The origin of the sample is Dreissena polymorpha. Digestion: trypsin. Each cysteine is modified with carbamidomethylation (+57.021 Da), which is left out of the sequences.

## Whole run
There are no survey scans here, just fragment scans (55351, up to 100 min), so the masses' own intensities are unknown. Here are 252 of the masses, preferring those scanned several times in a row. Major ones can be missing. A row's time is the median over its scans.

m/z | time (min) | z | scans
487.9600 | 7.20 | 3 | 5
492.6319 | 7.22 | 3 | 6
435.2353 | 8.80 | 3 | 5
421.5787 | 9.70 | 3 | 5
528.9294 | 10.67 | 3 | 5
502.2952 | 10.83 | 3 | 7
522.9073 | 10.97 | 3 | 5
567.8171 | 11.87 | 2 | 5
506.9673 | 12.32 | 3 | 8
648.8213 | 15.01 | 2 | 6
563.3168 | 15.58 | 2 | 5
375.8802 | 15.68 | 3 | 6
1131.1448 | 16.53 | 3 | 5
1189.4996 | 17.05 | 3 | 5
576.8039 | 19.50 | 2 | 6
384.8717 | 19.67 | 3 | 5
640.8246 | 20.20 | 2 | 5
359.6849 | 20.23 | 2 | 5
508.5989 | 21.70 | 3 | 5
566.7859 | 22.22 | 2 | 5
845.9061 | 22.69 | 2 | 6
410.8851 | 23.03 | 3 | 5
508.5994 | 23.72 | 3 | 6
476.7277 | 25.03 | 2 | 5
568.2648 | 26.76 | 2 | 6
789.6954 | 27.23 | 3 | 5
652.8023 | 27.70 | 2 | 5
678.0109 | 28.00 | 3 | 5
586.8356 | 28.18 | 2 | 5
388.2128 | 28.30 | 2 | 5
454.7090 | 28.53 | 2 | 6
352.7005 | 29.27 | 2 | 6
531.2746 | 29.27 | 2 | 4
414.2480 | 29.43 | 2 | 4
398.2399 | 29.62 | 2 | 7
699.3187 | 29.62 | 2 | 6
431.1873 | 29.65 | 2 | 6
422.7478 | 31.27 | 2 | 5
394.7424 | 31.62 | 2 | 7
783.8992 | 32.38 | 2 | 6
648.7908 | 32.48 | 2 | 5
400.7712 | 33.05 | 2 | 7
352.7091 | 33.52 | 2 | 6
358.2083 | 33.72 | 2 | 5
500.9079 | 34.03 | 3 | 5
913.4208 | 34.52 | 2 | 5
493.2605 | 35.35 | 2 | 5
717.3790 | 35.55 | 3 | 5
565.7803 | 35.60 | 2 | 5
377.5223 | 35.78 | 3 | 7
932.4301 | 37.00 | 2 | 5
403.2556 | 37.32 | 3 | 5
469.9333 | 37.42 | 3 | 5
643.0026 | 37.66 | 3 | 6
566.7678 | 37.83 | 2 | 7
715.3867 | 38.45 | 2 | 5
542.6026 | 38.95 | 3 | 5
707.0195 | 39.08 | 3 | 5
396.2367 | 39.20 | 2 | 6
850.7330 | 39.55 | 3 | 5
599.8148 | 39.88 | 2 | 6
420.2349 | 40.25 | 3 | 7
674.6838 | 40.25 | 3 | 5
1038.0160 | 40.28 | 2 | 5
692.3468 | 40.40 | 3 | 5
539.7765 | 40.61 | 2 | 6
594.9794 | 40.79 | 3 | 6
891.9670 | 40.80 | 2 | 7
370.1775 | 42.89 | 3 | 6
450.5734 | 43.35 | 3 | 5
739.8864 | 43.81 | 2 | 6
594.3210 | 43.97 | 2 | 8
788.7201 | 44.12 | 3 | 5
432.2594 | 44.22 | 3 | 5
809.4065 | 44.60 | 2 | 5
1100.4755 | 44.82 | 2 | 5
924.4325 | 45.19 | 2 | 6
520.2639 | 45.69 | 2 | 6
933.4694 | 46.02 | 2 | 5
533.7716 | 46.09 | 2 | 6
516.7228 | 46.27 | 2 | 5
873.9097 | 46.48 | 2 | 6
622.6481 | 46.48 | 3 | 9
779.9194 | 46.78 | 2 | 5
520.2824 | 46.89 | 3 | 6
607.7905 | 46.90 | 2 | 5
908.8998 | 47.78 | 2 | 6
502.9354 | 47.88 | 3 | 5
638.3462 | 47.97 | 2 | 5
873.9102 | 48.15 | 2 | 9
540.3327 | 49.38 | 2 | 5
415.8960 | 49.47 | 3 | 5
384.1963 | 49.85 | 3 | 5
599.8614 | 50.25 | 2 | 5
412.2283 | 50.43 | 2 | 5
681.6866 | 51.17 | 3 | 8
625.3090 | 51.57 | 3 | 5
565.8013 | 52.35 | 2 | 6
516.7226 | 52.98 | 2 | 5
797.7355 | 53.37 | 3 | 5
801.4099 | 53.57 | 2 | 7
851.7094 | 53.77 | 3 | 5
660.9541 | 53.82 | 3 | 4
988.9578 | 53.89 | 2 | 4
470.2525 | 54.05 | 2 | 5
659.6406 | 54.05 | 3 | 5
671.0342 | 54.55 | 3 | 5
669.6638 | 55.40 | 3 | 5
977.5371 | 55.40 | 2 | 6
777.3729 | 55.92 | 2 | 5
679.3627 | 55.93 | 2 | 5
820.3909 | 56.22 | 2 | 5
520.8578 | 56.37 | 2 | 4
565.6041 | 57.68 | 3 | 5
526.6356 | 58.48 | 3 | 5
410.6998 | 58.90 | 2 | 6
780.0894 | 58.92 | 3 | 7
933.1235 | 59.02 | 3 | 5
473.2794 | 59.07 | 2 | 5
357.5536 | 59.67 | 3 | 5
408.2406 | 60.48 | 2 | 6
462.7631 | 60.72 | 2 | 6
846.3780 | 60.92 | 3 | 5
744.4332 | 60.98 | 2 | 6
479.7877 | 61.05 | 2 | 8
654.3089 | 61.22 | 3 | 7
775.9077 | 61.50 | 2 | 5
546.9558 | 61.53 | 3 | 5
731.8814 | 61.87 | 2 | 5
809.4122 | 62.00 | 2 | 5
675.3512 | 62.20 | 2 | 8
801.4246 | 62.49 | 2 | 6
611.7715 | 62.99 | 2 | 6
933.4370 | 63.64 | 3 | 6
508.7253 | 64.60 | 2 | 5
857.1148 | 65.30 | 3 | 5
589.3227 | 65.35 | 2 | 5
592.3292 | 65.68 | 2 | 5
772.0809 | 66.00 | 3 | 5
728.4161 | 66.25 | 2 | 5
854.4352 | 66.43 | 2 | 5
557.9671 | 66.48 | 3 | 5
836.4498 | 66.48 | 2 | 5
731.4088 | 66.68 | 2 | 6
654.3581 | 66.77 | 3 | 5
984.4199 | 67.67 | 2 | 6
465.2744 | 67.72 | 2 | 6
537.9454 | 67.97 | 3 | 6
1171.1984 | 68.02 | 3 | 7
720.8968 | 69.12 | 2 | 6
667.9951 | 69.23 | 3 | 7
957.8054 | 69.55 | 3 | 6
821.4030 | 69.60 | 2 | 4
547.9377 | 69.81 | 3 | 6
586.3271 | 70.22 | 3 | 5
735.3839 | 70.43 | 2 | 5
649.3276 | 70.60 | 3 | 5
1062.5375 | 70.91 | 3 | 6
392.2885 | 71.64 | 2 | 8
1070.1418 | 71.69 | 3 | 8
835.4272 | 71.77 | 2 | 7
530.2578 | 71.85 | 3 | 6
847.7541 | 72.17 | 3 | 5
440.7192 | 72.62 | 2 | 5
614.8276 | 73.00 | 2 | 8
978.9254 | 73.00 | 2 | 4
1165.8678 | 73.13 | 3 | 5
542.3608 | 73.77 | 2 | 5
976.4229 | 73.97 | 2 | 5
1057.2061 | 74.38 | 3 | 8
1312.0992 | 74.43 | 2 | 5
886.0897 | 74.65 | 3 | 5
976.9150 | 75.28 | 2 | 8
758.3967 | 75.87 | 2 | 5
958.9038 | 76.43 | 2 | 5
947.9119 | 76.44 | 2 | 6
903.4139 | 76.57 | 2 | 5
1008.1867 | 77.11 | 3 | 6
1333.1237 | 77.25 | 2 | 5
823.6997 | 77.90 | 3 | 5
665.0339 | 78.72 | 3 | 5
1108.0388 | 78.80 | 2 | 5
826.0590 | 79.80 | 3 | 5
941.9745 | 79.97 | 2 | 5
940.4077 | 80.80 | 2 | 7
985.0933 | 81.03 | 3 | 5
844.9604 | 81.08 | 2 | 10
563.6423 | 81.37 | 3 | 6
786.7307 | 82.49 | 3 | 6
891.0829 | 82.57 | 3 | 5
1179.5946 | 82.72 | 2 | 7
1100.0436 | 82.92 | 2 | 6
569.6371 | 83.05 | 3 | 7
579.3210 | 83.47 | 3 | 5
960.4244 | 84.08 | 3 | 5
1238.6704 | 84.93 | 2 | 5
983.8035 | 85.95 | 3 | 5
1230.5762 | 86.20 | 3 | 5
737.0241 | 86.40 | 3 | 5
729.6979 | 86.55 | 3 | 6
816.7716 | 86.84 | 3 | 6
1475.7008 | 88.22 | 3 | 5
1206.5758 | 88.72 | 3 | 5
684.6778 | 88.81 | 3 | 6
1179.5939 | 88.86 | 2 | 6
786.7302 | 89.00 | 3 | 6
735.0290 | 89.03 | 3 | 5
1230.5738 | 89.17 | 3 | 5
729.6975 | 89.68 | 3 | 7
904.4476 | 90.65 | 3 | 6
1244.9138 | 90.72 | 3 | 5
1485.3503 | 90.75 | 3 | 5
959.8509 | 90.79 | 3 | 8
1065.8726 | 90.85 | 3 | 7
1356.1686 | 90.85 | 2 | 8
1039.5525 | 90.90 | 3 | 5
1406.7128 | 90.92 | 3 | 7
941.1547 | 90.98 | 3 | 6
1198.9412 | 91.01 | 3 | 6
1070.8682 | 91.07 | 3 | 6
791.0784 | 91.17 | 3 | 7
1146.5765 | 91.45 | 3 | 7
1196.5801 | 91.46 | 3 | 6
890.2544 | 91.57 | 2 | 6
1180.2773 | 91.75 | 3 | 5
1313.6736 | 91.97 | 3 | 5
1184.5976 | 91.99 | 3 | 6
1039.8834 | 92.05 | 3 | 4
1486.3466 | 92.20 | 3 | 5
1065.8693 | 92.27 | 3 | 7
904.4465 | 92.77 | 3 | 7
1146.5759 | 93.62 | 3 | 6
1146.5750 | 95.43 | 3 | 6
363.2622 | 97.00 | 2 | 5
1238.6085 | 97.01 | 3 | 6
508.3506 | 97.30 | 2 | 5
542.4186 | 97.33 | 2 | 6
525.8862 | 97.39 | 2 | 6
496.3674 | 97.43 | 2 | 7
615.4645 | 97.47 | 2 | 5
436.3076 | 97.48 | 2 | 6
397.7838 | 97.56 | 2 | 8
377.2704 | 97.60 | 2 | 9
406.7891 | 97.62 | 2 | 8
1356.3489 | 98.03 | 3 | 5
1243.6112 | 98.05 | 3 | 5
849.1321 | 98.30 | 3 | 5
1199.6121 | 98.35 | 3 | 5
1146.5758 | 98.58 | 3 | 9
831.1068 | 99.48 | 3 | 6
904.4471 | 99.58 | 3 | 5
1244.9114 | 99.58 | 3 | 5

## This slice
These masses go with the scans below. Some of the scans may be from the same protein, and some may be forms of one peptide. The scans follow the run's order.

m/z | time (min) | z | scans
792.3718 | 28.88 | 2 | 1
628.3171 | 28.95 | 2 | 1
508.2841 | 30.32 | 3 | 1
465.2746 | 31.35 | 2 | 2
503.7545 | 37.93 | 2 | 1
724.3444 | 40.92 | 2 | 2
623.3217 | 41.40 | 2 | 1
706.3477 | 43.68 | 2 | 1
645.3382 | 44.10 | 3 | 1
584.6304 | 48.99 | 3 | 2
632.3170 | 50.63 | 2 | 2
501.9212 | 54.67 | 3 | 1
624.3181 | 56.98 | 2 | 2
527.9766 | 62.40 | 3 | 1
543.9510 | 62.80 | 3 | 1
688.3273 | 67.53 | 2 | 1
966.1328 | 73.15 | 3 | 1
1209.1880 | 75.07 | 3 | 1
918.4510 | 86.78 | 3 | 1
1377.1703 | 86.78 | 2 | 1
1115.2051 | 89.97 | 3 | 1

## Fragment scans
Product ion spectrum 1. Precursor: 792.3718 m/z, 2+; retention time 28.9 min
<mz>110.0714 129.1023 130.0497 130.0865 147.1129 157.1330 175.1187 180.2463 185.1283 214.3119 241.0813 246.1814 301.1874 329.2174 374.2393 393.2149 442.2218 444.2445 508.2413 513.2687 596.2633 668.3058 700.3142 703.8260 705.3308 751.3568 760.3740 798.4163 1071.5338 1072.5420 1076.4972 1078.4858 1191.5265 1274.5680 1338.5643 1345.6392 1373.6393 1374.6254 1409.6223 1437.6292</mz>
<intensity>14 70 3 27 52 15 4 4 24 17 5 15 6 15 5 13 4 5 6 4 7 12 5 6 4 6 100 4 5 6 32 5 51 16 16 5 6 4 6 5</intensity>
Peak labels: y1-H2O (129.1023); y1-NH3 (130.0865); y1 (147.1129); a2 (157.1330); b2 (185.1283); y2 (246.1814); y3-CH4SO (329.2174); y3 (393.2149); b4 (442.2218); y4-CH4SO (444.2445); y4 (508.2413); b5 (513.2687); b10 2+ (596.2633); y11 2+ (700.3142); parent-CH4SO 2+ (760.3740); b7 (798.4163); b9 (1076.4972); b10 (1191.5265); b11-CH4SO (1274.5680); b11 (1338.5643); b12-CH4SO (1373.6393); b12 (1437.6292)
Top hit: LAEQAERYDDM(ox)VK
Assignment confidence: 99%
Also possible: nothing close

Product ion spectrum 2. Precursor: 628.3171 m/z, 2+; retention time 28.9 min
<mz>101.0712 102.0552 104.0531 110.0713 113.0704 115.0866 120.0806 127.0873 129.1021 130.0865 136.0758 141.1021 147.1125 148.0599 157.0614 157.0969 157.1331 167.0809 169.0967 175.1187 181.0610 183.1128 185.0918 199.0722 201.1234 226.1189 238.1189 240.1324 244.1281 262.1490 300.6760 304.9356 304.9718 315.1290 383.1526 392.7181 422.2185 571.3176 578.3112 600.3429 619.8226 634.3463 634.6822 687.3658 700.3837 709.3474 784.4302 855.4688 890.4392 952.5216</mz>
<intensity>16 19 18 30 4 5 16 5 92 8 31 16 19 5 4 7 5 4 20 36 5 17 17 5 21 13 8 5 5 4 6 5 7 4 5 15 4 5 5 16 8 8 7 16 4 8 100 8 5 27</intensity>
Peak labels: imm Q (101.0712); a1 (102.0552); y1 (175.1187); b2-H2O (199.0722); y2 (262.1490); b4-H2O (383.1526); y7 2+ (392.7181); y5 (600.3429); y6 (687.3658); y7 (784.4302); y8 (855.4688); y9 (952.5216)
Top hit: ESSPAPSPQISR
Assignment confidence: 99%
Also possible: nothing close

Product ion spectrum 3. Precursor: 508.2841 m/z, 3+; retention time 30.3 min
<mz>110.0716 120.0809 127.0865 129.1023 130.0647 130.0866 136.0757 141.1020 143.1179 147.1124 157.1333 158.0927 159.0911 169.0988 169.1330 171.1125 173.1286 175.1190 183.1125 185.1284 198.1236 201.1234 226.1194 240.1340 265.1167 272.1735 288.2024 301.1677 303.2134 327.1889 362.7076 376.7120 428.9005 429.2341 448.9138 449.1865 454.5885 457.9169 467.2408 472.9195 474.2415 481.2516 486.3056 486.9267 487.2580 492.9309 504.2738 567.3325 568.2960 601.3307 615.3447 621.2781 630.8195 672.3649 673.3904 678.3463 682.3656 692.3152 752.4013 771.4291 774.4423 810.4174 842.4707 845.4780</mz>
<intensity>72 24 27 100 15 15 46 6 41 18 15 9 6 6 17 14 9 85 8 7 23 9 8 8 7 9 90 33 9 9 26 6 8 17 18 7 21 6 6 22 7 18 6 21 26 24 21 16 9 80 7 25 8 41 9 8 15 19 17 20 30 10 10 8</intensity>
Peak labels: imm H (110.0716); y1-NH3 (158.0927); y1 (175.1190); y2 (288.2024); y5 2+ (301.1677); b7 2+ (376.7120); b4 (481.2516); y4-NH3 (487.2580); y4 (504.2738); y5 (601.3307); y6 (672.3649); b7 (752.4013); y7 (771.4291); y8 (842.4707)
Top hit: HKQSSLAVAPTDLR
Assignment confidence: 98%
Also possible: nothing close

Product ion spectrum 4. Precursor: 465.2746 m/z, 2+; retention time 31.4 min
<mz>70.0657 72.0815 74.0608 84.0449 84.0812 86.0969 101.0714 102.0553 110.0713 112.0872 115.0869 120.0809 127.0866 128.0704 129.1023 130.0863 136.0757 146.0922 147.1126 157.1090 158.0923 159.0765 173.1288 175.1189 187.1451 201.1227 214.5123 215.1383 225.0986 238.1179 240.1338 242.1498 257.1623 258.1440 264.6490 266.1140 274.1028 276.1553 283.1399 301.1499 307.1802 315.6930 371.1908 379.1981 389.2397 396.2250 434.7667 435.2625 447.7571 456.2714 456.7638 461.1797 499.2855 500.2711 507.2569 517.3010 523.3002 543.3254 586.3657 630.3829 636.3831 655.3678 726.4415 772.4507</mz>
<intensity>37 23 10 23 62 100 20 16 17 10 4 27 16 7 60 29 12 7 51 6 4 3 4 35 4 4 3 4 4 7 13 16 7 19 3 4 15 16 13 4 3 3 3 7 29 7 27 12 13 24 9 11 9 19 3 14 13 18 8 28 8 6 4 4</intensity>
Peak labels: none
Top hit: no reliable match

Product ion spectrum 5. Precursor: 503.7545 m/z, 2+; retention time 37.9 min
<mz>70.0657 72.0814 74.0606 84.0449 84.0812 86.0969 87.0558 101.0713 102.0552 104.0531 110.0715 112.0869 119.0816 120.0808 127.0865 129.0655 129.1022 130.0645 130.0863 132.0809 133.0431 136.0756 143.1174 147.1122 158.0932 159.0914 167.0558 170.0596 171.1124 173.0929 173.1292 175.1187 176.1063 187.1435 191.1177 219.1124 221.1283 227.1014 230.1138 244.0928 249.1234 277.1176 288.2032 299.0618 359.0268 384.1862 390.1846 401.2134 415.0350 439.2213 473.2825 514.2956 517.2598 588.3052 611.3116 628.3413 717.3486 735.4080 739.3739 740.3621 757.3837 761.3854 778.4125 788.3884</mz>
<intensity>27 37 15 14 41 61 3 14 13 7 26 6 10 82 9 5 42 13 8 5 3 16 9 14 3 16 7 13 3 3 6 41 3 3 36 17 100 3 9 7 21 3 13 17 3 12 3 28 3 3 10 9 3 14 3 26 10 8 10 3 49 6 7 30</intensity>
Peak labels: imm P (70.0657); a1 (74.0606); imm E-H2O (84.0449); imm L/I (86.0969); imm N (87.0558); imm E (102.0552); imm R-NH3 (112.0869); imm F (120.0808); y1-NH3 (158.0932); y1 (175.1187); a2 (221.1283); int PE (227.1014); int EN (244.0928); b2 (249.1234); int FE (277.1176); y3-NH3 (384.1862); y3 (401.2134); y4 (514.2956); y5-NH3 (611.3116); y5 (628.3413); y6-H2O (739.3739); y6-NH3 (740.3621); y6 (757.3837)
Top hit: TFENLPER at M+1
Assignment confidence: 90%
Also possible: nothing close
Another precursor seems to contribute: AFAEDLNAR/2 at m/z 503.75, with b2 (219.1124); y4 (473.2825); y5 (588.3052); y6 (717.3486); y7 (788.3884)

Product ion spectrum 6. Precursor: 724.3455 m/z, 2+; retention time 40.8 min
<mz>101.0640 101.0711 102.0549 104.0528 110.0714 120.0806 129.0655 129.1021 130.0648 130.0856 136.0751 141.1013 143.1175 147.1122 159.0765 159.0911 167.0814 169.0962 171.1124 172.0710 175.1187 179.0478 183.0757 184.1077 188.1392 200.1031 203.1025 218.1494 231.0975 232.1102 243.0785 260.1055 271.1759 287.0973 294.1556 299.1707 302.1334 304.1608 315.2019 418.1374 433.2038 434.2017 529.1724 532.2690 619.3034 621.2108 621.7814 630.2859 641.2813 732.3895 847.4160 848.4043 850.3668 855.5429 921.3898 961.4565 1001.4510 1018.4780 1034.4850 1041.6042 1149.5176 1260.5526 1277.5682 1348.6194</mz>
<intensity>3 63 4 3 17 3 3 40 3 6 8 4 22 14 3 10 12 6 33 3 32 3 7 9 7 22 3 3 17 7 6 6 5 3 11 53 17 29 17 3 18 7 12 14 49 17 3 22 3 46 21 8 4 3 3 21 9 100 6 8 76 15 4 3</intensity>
Peak labels: imm Q (101.0711); imm E (102.0549); imm M (104.0528); a2 (143.1175); b2 (171.1124); int GN (172.0710); y1 (175.1187); int AQ (200.1031); int QM-CO (232.1102); int QM (260.1055); a3 (271.1759); int GND (287.0973); b3 (299.1707); y2 (304.1608); int MGND (418.1374); y3 (433.2038); y4 (532.2690); y5 (619.3034); y11-H2O 2+ (630.2859); y6 (732.3895); y7 (847.4160); y8 (961.4565); y9-NH3 (1001.4510); y9 (1018.4780); y10 (1149.5176); y11-NH3 (1260.5526); y11 (1277.5682); y12 (1348.6194)
Top hit: VAQMGNDLSVEER
Assignment confidence: 99%
Also possible: nothing close

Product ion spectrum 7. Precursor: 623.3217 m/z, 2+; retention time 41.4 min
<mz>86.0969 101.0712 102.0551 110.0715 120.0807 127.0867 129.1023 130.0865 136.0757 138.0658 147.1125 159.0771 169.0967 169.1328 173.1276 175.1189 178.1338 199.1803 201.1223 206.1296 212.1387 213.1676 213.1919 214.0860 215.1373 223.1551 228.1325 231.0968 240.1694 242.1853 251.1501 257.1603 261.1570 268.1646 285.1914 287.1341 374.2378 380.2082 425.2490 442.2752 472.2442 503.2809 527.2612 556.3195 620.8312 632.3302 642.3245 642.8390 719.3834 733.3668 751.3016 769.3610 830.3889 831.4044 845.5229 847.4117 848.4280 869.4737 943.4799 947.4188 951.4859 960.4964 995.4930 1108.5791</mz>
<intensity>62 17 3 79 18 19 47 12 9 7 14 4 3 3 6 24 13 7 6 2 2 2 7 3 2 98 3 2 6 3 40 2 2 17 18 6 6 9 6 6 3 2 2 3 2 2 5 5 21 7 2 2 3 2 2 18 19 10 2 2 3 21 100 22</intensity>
Peak labels: imm L/I (86.0969); imm E (102.0551); imm H (110.0715); imm F (120.0807); imm Y (136.0757); int PA (169.0967); y1 (175.1189); a2 (223.1551); b2 (251.1501); y2-NH3 (257.1603); int PAV (268.1646); b3-H2O (380.2082); y4-NH3 (425.2490); y4 (442.2752); b4 (527.2612); y5 (556.3195); y6 (719.3834); y7-NH3 (831.4044); y7 (848.4280); y8 (995.4930); y9 (1108.5791)
Top hit: HIFEYNPAVR
Assignment confidence: 99%
Also possible: nothing close

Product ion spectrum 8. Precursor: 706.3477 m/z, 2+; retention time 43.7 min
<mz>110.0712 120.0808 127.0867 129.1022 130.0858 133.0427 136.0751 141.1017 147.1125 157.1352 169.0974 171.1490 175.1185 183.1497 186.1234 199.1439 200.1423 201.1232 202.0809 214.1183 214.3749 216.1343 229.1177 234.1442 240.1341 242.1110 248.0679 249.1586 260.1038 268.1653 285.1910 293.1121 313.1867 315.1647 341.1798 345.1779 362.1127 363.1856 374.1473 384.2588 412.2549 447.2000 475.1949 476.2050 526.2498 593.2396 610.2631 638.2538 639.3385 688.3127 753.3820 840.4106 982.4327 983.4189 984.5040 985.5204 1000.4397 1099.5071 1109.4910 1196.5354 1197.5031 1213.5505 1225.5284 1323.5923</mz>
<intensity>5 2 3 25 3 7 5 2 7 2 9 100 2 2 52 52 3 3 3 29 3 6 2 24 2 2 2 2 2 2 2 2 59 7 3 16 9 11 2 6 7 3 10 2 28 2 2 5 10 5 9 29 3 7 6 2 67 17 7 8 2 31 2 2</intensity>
Peak labels: y1-H2O (129.1022); y1-NH3 (130.0858); imm C(cam) (133.0427); imm Y (136.0751); y1 (147.1125); a2 (171.1490); int VN-CO (186.1234); b2 (199.1439); int SN (202.0809); int VN (214.1183); y2-H2O (216.1343); y2 (234.1442); int CS (248.0679); int VC (260.1038); a3 (285.1910); int YE (293.1121); b3 (313.1867); int SNL (315.1647); y3-H2O (345.1779); int CSN (362.1127); y3 (363.1856); int NVC (374.1473); a4 (384.2588); b4 (412.2549); int CSNL (475.1949); y4 (526.2498); y5 (639.3385); y6 (753.3820); y7 (840.4106); y8-H2O (982.4327); y8-NH3 (983.4189); y8 (1000.4397); y9 (1099.5071); y10 (1213.5505)
Top hit: VVNVCSNLYESK
Assignment confidence: 99%
Also possible: nothing close

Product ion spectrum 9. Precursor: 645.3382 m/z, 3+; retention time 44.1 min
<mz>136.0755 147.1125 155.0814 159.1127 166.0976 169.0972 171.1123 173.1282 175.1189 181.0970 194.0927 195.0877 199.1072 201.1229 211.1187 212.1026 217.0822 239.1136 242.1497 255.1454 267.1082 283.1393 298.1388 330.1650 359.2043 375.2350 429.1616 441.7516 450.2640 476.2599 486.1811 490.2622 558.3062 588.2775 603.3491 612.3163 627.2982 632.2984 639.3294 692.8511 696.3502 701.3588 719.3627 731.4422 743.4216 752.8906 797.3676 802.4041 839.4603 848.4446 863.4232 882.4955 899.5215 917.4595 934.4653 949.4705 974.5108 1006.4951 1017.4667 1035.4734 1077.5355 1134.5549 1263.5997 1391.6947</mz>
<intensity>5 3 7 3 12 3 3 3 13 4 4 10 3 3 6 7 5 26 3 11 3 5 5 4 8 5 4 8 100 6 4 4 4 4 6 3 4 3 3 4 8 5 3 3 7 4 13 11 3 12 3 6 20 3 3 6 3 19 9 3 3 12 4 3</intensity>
Peak labels: a2 (159.1127); b2-H2O (169.0972); y1 (175.1189); b3-H2O (298.1388); y3 (375.2350); y4 (490.2622); y5 (603.3491); y10 2+ (632.2984); parent-NH3 3+ (639.3294); y11 2+ (696.3502); y6 (731.4422); y12 2+ (752.8906); y9 (1134.5549); y10 (1263.5997); y11 (1391.6947)
Top hit: VSELIKECNEKLDSLR at M+1
Assignment confidence: 90%
Also possible: nothing close

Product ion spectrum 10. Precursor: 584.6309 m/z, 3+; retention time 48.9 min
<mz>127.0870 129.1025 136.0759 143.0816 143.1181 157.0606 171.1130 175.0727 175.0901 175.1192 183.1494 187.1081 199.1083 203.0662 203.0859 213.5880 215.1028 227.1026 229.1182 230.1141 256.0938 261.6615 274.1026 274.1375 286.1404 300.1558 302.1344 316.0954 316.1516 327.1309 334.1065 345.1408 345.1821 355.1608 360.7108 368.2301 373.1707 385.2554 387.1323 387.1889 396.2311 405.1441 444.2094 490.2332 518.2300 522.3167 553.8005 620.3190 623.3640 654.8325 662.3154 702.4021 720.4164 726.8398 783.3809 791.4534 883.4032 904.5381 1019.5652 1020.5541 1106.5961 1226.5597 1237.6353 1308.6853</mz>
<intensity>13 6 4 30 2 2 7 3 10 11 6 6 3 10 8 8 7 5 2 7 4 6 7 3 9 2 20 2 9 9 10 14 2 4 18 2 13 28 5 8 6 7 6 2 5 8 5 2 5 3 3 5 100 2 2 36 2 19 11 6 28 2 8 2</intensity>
Peak labels: b2 (143.0816); int VA-CO (143.1181); int VA (171.1130); int SD-CO (175.0727); int AM-CO (175.0901); y1 (175.1192); int DV-CO (187.1081); int PT (199.1083); int SD (203.0662); int AM (203.0859); int DV (215.1028); int DL (229.1182); b3 (230.1141); int ASD-H2O (256.0938); y4 2+ (261.6615); int ASD (274.1026); int DVA (286.1404); int DLA (300.1558); int SDV (302.1344); int MSD-H2O (316.0954); int SDL (316.1516); b4-H2O (327.1309); int MSD (334.1065); b4 (345.1408); y6 2+ (360.7108); y3-NH3 (368.2301); int ASDV (373.1707); y3 (385.2554); int SDLA (387.1889); y7 2+ (396.2311); int AMSD (405.1441); b5 (444.2094); y4 (522.3167); y10 2+ (553.8005); y5 (623.3640); y6-H2O (702.4021); y6 (720.4164); y7 (791.4534); y8 (904.5381); y9 (1019.5652); y10 (1106.5961); y11 (1237.6353); y12 (1308.6853)
Top hit: AASDVAMSDLAPTHPIR
Assignment confidence: 99%
Also possible: nothing close

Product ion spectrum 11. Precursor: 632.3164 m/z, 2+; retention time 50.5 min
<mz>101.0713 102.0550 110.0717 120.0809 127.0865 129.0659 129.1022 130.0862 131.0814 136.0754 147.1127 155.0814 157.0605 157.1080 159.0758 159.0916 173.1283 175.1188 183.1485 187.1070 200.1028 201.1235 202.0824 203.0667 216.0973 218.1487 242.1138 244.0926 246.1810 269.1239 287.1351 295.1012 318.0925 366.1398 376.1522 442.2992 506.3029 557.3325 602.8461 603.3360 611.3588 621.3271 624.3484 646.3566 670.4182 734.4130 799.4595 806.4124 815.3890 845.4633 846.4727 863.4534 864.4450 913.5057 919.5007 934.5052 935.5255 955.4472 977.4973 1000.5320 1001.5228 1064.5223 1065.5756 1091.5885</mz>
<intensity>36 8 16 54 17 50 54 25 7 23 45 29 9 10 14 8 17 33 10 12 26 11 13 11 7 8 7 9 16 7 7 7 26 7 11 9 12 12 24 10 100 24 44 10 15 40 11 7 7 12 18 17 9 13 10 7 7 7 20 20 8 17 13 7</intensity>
Peak labels: a2 (101.0713); imm E (102.0550); b2 (129.0659); y1-H2O (129.1022); y1-NH3 (130.0862); y1 (147.1127); b3 (200.1028); y2 (246.1810); b4-H2O (269.1239); b4 (287.1351); int LDM(ox) (376.1522); y4-CH4SO (442.2992); y4 (506.3029); y5-CH4SO (557.3325); y5 (621.3271); y6 (734.4130); y7-CH4SO (799.4595); y7 (863.4534); y8 (977.4973); y9-CH4SO (1000.5320); y9 (1064.5223)
Top hit: GAASNELDM(ox)IVK
Assignment confidence: 99%
Also possible: nothing close

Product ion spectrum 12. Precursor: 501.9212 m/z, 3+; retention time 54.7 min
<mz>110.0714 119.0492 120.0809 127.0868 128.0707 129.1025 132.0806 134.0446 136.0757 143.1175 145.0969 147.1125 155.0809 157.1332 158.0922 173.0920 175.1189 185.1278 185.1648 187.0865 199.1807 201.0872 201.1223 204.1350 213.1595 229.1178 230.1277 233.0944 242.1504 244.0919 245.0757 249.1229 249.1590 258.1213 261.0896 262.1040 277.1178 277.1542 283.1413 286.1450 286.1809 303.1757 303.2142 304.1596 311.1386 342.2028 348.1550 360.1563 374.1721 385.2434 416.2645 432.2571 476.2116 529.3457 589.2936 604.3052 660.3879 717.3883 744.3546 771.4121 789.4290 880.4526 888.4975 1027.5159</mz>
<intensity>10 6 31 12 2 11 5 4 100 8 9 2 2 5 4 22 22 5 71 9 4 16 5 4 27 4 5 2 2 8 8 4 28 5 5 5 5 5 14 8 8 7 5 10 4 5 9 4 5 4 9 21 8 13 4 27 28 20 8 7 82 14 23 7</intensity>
Peak labels: imm F (120.0809); y1-H2O (129.1025); imm Y (136.0757); y1 (147.1125); a2 (249.1590); b2 (277.1542); y2 (303.2142); int AEF (348.1550); y3 (432.2571); y5 (604.3052); y6 (717.3883); y7 (880.4526); y8 (1027.5159)
Top hit: YLAEFYIGDERK
Assignment confidence: 99%
Also possible: nothing close
Another precursor seems to contribute: IVEMLIQR/2 at m/z 501.29, with y1 (175.1189); b2 (213.1595); y2 (303.1757); b3 (342.2028); y3 (416.2645); y4 (529.3457); y5 (660.3879); y6 (789.4290); y7 (888.4975)

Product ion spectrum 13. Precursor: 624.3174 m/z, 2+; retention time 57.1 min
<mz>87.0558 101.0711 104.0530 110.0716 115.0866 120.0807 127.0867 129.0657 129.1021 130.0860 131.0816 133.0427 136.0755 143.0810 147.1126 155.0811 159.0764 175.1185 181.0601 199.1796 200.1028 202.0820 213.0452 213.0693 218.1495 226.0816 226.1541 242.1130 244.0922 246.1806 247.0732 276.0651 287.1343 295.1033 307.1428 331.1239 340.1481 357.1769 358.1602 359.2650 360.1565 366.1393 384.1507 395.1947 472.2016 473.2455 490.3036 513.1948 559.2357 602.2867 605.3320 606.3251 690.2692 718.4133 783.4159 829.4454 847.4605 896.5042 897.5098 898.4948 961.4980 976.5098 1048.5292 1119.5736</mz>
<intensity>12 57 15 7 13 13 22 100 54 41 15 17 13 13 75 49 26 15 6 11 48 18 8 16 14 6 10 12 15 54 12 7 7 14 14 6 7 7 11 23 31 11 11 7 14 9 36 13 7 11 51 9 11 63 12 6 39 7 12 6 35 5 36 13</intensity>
Against scan 11, this peptide measures about 16.00 Da lighter. Shared peaks include that scan's b2, b3, b4, y1 and y2. Moved by the same mass: that scan's y4 to 490.3036, y5 to 605.3320, y6 to 718.4133, y7 to 847.4605, y8 to 961.4980.
Peak labels: imm N (87.0558); a2 (101.0711); imm M (104.0530); int AA-CO (115.0866); b2 (129.0657); y1-H2O (129.1021); y1-NH3 (130.0860); int AS-CO (131.0816); int AA (143.0810); y1 (147.1126); int AS (159.0764); b3 (200.1028); int SN (202.0820); int NE-H2O (226.0816); int NE (244.0922); y2 (246.1806); int DM (247.0732); b4 (287.1343); int SNE (331.1239); int ELD-H2O (340.1481); int NEL (357.1769); int ELD (358.1602); y3 (359.2650); int LDM (360.1565); b5-NH3 (384.1507); int NELD (472.2016); int LDMI (473.2455); y4 (490.3036); b6-NH3 (513.1948); y5 (605.3320); y6 (718.4133); y7-H2O (829.4454); y7 (847.4605); y8 (961.4980); y9 (1048.5292); y10 (1119.5736)
Top hit: GAASNELDMIVK
Assignment confidence: 99%
Also possible: nothing close

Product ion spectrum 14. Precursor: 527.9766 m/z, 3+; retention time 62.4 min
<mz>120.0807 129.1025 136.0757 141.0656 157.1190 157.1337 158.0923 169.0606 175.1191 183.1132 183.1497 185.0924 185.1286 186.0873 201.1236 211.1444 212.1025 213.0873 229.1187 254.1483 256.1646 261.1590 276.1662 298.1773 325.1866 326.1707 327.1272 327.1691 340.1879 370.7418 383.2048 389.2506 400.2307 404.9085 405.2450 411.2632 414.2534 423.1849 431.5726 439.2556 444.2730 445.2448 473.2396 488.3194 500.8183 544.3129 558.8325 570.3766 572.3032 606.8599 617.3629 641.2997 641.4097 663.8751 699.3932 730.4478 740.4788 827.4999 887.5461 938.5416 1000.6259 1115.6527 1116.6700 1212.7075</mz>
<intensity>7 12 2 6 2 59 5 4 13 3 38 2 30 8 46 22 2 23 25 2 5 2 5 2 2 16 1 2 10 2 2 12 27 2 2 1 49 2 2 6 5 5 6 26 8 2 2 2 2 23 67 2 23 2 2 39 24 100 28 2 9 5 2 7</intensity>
Peak labels: imm F (120.0807); a2 (157.1337); y1-NH3 (158.0923); y1 (175.1191); b2 (185.1286); b3 (256.1646); int PDL (326.1707); int NPD (327.1272); y6 2+ (370.7418); y3-NH3 (383.2048); y3 (400.2307); y7 2+ (444.2730); int PDLF (473.2396); int FVLK (488.3194); y8 2+ (500.8183); int PDLFV (572.3032); y10 2+ (606.8599); y5 (641.4097); y11 2+ (663.8751); y12 2+ (699.3932); y6 (740.4788); y7 (887.5461); y8 (1000.6259); y9 (1115.6527); y10 (1212.7075)
Top hit: ALANPDLFVLKPQR
Assignment confidence: 99%
Also possible: nothing close

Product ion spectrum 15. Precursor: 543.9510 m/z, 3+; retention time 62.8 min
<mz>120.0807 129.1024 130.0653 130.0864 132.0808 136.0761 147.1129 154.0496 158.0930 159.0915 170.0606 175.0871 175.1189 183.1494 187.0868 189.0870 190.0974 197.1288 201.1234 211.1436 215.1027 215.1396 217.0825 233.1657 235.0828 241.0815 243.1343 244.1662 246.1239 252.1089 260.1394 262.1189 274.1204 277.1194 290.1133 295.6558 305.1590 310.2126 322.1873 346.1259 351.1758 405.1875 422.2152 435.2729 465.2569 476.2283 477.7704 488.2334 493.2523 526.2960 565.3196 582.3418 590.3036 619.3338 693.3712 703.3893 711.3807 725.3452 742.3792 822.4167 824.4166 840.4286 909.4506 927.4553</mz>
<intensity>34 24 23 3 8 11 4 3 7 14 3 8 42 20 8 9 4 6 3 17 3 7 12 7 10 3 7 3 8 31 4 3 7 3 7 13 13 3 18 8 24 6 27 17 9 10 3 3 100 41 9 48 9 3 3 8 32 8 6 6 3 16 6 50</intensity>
Peak labels: imm F (120.0807); y1-NH3 (158.0930); y1 (175.1189); int PI-CO (183.1494); int SE-CO (189.0870); int IS (201.1234); int PI (211.1436); int SE (217.0825); b2-NH3 (235.0828); b2 (252.1089); int EF (277.1194); b6 2+ (295.6558); y2-NH3 (305.1590); y2 (322.1873); int SEE (346.1259); b3 (351.1758); b4-NH3 (405.1875); b4 (422.2152); y3 (435.2729); a5 (465.2569); b5-NH3 (476.2283); b5 (493.2523); y4 (582.3418); b6 (590.3036); y5-H2O (693.3712); b7 (703.3893); y5 (711.3807); y6-H2O (822.4167); y6 (840.4286); y7-H2O (909.4506); y7 (927.4553)
Top hit: NHVAAPISEEFIFR
Assignment confidence: 99%
Also possible: nothing close

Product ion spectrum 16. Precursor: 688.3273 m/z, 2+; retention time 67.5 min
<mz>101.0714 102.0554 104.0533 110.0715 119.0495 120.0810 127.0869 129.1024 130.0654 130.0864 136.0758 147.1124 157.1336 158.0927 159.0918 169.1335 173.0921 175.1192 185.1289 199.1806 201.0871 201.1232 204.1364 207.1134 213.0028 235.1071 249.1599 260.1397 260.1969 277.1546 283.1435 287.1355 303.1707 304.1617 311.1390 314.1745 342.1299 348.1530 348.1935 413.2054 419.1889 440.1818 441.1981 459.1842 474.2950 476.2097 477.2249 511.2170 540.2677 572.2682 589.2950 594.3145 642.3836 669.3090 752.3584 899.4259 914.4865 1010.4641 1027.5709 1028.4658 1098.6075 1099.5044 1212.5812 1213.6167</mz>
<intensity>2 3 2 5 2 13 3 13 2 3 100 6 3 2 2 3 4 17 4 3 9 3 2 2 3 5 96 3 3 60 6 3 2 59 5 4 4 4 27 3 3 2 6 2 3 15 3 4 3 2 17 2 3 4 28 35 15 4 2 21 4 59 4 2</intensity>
Compared with scan 12, this peptide measures about 128.10 Da lighter. The peaks in common include scan 12's b2. Moved by the same mass: scan 12's y3 to 304.1617 (y2 here), y5 to 476.2097 (y4 here), y6 to 589.2950 (y5 here), y7 to 752.3584 (y6 here), y8 to 899.4259 (y7 here).
Peak labels: imm E (102.0554); imm F (120.0810); imm Y (136.0758); int LA-CO (157.1336); y1-NH3 (158.0927); int AE-CO (173.0921); y1 (175.1192); int LA (185.1289); int AE (201.0871); a2 (249.1599); b2 (277.1546); int FY-CO (283.1435); y2-NH3 (287.1355); y2 (304.1617); int FY (311.1390); int AEF (348.1530); b3 (348.1935); y3 (419.1889); int EFY (440.1818); y4-NH3 (459.1842); y4 (476.2097); int AEFY (511.2170); y5-NH3 (572.2682); y5 (589.2950); y6 (752.3584); y7 (899.4259); y8-H2O (1010.4641); y8 (1028.4658); y9 (1099.5044); y10 (1212.5812)
Top hit: YLAEFYIGDER
Assignment confidence: 99%
Also possible: nothing close
Another precursor seems to contribute: IYALPEDVVEVK/2 at m/z 687.88, with y1 (147.1124); y4 (474.2950); y8 (914.4865); y9 (1027.5709); y10 (1098.6075)

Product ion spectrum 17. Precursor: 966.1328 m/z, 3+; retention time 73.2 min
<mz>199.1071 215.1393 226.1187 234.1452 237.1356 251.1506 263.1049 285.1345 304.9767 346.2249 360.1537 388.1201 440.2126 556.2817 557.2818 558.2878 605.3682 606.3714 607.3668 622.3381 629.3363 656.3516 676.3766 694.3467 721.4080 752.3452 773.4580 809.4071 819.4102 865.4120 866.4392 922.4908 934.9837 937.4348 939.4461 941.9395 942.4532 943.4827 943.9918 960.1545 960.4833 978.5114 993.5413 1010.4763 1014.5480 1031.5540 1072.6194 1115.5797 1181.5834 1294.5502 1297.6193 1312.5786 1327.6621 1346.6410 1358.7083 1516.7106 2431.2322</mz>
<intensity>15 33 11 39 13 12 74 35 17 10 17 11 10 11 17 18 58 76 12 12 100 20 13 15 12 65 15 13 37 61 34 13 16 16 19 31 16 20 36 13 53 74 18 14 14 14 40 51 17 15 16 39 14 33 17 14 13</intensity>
Peak labels: a2 (215.1393); y2 (234.1452); y11 2+ (558.2878); y12 2+ (622.3381); y8 (752.3452); y9 (865.4120); y10-H2O (960.4833); y10 (978.5114); y11 (1115.5797); b11-H2O (1294.5502); y24 2+ (1327.6621); y13 (1358.7083)
Top hit: ELNDTCHDVLDLLDKHLIGSSTGESK
Assignment confidence: 90%
Also possible: nothing close

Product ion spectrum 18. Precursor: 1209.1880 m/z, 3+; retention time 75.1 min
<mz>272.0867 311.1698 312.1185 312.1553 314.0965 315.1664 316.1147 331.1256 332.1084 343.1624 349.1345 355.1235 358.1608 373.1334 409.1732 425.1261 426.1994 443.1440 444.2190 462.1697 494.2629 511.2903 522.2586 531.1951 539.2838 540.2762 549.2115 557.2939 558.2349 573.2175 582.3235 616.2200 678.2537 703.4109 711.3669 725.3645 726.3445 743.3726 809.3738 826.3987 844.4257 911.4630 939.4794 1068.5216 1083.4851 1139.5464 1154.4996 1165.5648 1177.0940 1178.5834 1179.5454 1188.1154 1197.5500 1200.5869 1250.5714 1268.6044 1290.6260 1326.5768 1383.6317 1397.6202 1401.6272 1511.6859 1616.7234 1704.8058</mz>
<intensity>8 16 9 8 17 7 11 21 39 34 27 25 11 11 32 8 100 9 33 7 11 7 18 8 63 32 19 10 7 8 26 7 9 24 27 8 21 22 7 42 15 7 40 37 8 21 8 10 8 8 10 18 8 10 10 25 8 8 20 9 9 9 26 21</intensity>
Peak labels: a3 (315.1664); int DAE (316.1147); y3-H2O (331.1256); y3-NH3 (332.1084); b3 (343.1624); y3 (349.1345); int EDQ-H2O (355.1235); int EDI (358.1608); int EDQ (373.1334); b4-H2O (426.1994); y5-H2O (531.1951); b5-H2O (539.2838); b5-NH3 (540.2762); y5 (549.2115); b5 (557.2939); int PKEQV (582.3235); y6 (678.2537); int PKEQVE (711.3669); b6-H2O (725.3645); b6-NH3 (726.3445); b6 (743.3726); b7-H2O (826.3987); b7 (844.4257); y14 (1616.7234)
Top hit: DNLTLWTSDM(ox)AQDGDAEQPKEQVEDIEAEDQS at M+2
Assignment confidence: 85%
Also possible: nothing close

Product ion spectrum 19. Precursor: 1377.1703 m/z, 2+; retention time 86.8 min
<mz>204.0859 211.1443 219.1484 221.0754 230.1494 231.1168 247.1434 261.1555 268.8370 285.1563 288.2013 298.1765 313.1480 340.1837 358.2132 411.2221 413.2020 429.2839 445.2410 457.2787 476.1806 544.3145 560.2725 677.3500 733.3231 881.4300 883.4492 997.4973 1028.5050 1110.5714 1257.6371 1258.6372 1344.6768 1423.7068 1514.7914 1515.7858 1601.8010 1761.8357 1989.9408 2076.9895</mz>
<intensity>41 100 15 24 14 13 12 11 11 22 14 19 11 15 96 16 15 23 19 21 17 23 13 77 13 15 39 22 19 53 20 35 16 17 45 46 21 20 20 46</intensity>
Peak labels: int PL (211.1443); int FV-CO (219.1484); y2 (221.0754); b2 (230.1494); int FV (247.1434); int SPL (298.1765); int PLE (340.1837); int PLF (358.2132); int PLEA (411.2221); int LDSP (413.2020); int SPLF (445.2410); int PLFV (457.2787); int SCLD (476.1806); int PLFVS (544.3145); y6 (677.3500); b17 2+ (881.4300); b8 (883.4492); b10 (997.4973); b11 (1110.5714); b12 (1257.6371); b24-NH3 2+ (1258.6372); b13 (1344.6768); b15 (1514.7914); b15 13C (1515.7858); b16 (1601.8010); b17 (1761.8357); b19 (1989.9408); b20 (2076.9895)
Top hit: TKPLEANEGGLFSGLSCLDSPLFVSD
Assignment confidence: 90%
Also possible: nothing close

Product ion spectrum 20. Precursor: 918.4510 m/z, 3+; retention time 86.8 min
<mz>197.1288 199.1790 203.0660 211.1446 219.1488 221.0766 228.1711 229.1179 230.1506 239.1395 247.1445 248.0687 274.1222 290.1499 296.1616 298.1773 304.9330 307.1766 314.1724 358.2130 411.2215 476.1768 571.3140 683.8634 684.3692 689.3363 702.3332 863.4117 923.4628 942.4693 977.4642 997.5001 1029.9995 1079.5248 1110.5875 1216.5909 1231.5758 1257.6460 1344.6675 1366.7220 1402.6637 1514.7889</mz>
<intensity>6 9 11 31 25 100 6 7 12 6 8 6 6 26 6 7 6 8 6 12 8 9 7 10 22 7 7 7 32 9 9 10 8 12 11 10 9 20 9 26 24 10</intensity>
Same neutral mass as scan 19, in a different charge state and at about the same time. The peaks in common include scan 19's b2, b10, b11, b12, b13, b15 and y2.
Peak labels: y2-H2O (203.0660); y2 (221.0766); b2 (230.1506); int LEA-H2O (296.1616); int SPL (298.1773); int LEA (314.1724); int PLF (358.2130); int PLEA (411.2215); b9-NH3 (923.4628); b10 (997.5001); b20-H2O 2+ (1029.9995); b11 (1110.5875); b12 (1257.6460); b13 (1344.6675); b15 (1514.7889)
Top hit: TKPLEANEGGLFSGLSCLDSPLFVSD
Assignment confidence: 90%
Also possible: nothing close

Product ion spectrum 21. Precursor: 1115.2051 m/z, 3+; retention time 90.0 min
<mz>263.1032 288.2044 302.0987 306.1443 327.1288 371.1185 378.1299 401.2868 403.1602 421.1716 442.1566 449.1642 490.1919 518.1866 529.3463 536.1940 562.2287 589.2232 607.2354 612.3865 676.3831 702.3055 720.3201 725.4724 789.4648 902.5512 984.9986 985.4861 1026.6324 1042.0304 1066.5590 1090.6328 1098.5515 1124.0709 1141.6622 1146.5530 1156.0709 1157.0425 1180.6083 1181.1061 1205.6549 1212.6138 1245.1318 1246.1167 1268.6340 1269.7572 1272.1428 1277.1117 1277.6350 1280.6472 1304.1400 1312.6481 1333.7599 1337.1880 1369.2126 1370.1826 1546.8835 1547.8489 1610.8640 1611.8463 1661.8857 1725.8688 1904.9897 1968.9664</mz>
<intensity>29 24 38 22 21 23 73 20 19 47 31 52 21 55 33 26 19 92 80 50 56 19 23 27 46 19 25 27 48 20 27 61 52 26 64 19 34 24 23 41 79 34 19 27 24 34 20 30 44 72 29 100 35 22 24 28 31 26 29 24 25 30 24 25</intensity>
Peak labels: int FD (263.1032); y2 (288.2044); int DDA (302.0987); b3 (306.1443); int FDD (378.1299); y3 (401.2868); b4-H2O (403.1602); b4 (421.1716); int AFDD (449.1642); b5-H2O (518.1866); y4 (529.3463); b5 (536.1940); b6-H2O (589.2232); b6 (607.2354); y5-CH4SO (612.3865); y5 (676.3831); b7-H2O (702.3055); b7 (720.3201); y6-CH4SO (725.4724); y6 (789.4648); y7 (902.5512); y16 2+ (984.9986); y9-CH4SO (1026.6324); y18-CH4SO 2+ (1066.5590); y9 (1090.6328); y18 2+ (1098.5515); y19-CH4SO 2+ (1124.0709); y10-CH4SO (1141.6622); y19 2+ (1156.0709); y20-CH4SO 2+ (1180.6083); y20-CH4SO 2+ 13C (1181.1061); y10 (1205.6549); y20 2+ (1212.6138); y21-CH4SO 2+ (1245.1318); y21-NH3 2+ (1268.6340); y11-CH4SO (1269.7572); y21 2+ (1277.1117); y22-CH4SO 2+ (1280.6472); y22-NH3 2+ (1304.1400); y22 2+ (1312.6481); y11 (1333.7599); y13 (1610.8640); y14-CH4SO (1661.8857); y14 (1725.8688); y16 (1968.9664)
Top hit: SAFDDAIAELDNLNEDNYKDSTLIM(ox)QLLR
Assignment confidence: 99%
Also possible: nothing close

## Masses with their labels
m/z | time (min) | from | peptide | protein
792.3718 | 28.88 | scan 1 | LAEQAERYDDM(ox)VK | 14-3-3 protein epsilon (A0A9D4S663)
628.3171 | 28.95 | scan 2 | ESSPAPSPQISR | Connector enhancer of kinase suppressor of ras 2 (A0A9D4I2B7)
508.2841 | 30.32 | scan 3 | HKQSSLAVAPTDLR | Connector enhancer of kinase suppressor of ras 2 (A0A9D4I2B7)
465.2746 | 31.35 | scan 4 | unassigned | -
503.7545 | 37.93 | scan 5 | TFENLPER at M+1 | -
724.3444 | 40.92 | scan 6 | VAQMGNDLSVEER | 14-3-3 protein epsilon (A0A9D4S663)
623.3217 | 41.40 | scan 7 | HIFEYNPAVR | Glutathione synthetase (A0A9D4G854)
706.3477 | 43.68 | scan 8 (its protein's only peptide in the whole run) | VVNVCSNLYESK | ATP6 (rests on one peptide)
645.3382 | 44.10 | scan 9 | VSELIKECNEKLDSLR at M+1 | UspA domain-containing protein (A0A9D4GNI9)
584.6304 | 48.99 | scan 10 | AASDVAMSDLAPTHPIR | 14-3-3 protein epsilon (A0A9D4S663)
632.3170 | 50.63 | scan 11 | GAASNELDM(ox)IVK | 14-3-3 protein epsilon (A0A9D4S663)
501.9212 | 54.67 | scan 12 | YLAEFYIGDERK | 14-3-3 protein epsilon (A0A9D4S663)
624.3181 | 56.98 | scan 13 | GAASNELDMIVK | 14-3-3 protein epsilon (A0A9D4S663)
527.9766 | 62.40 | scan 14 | ALANPDLFVLKPQR | Glutathione synthetase (A0A9D4G854)
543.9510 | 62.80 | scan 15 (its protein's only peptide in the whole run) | NHVAAPISEEFIFR | CAAX prenyl protease 2 (A0A9D4R909) (rests on one peptide)
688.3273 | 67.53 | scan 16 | YLAEFYIGDER | 14-3-3 protein epsilon (A0A9D4S663)
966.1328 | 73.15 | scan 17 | ELNDTCHDVLDLLDKHLIGSSTGESK | 14-3-3 protein epsilon (A0A9D4S663)
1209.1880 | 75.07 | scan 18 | DNLTLWTSDM(ox)AQDGDAEQPKEQVEDIEAEDQS at M+2 | 14-3-3 protein epsilon (A0A9D4S663)
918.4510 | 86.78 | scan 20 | TKPLEANEGGLFSGLSCLDSPLFVSD | Glutathione synthetase (A0A9D4G854)
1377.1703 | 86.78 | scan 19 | TKPLEANEGGLFSGLSCLDSPLFVSD | Glutathione synthetase (A0A9D4G854)
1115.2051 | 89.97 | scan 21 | SAFDDAIAELDNLNEDNYKDSTLIM(ox)QLLR | 14-3-3 protein epsilon (A0A9D4S663)

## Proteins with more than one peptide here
- Scans 1, 6, 10, 11, 12, 13, 16, 17, 18 and 21: 9 peptides of 14-3-3 protein epsilon (DPMN_015443, A0A9D4S663). These scans cover residues 13-25, 30-42, 74-85, 93-118, 131-142, 154-170 and 197-257 of its 257 residues.
- Scans 2 and 3: 2 peptides of Connector enhancer of kinase suppressor of ras 2 (DPMN_046561, A0A9D4I2B7). These scans cover residues 863-888 of its 987 residues.
- Scans 7, 14, 19 and 20: 3 peptides of Glutathione synthetase (DPMN_140667, A0A9D4G854). These scans cover residues 226-235, 357-370 and 454-479 of its 479 residues.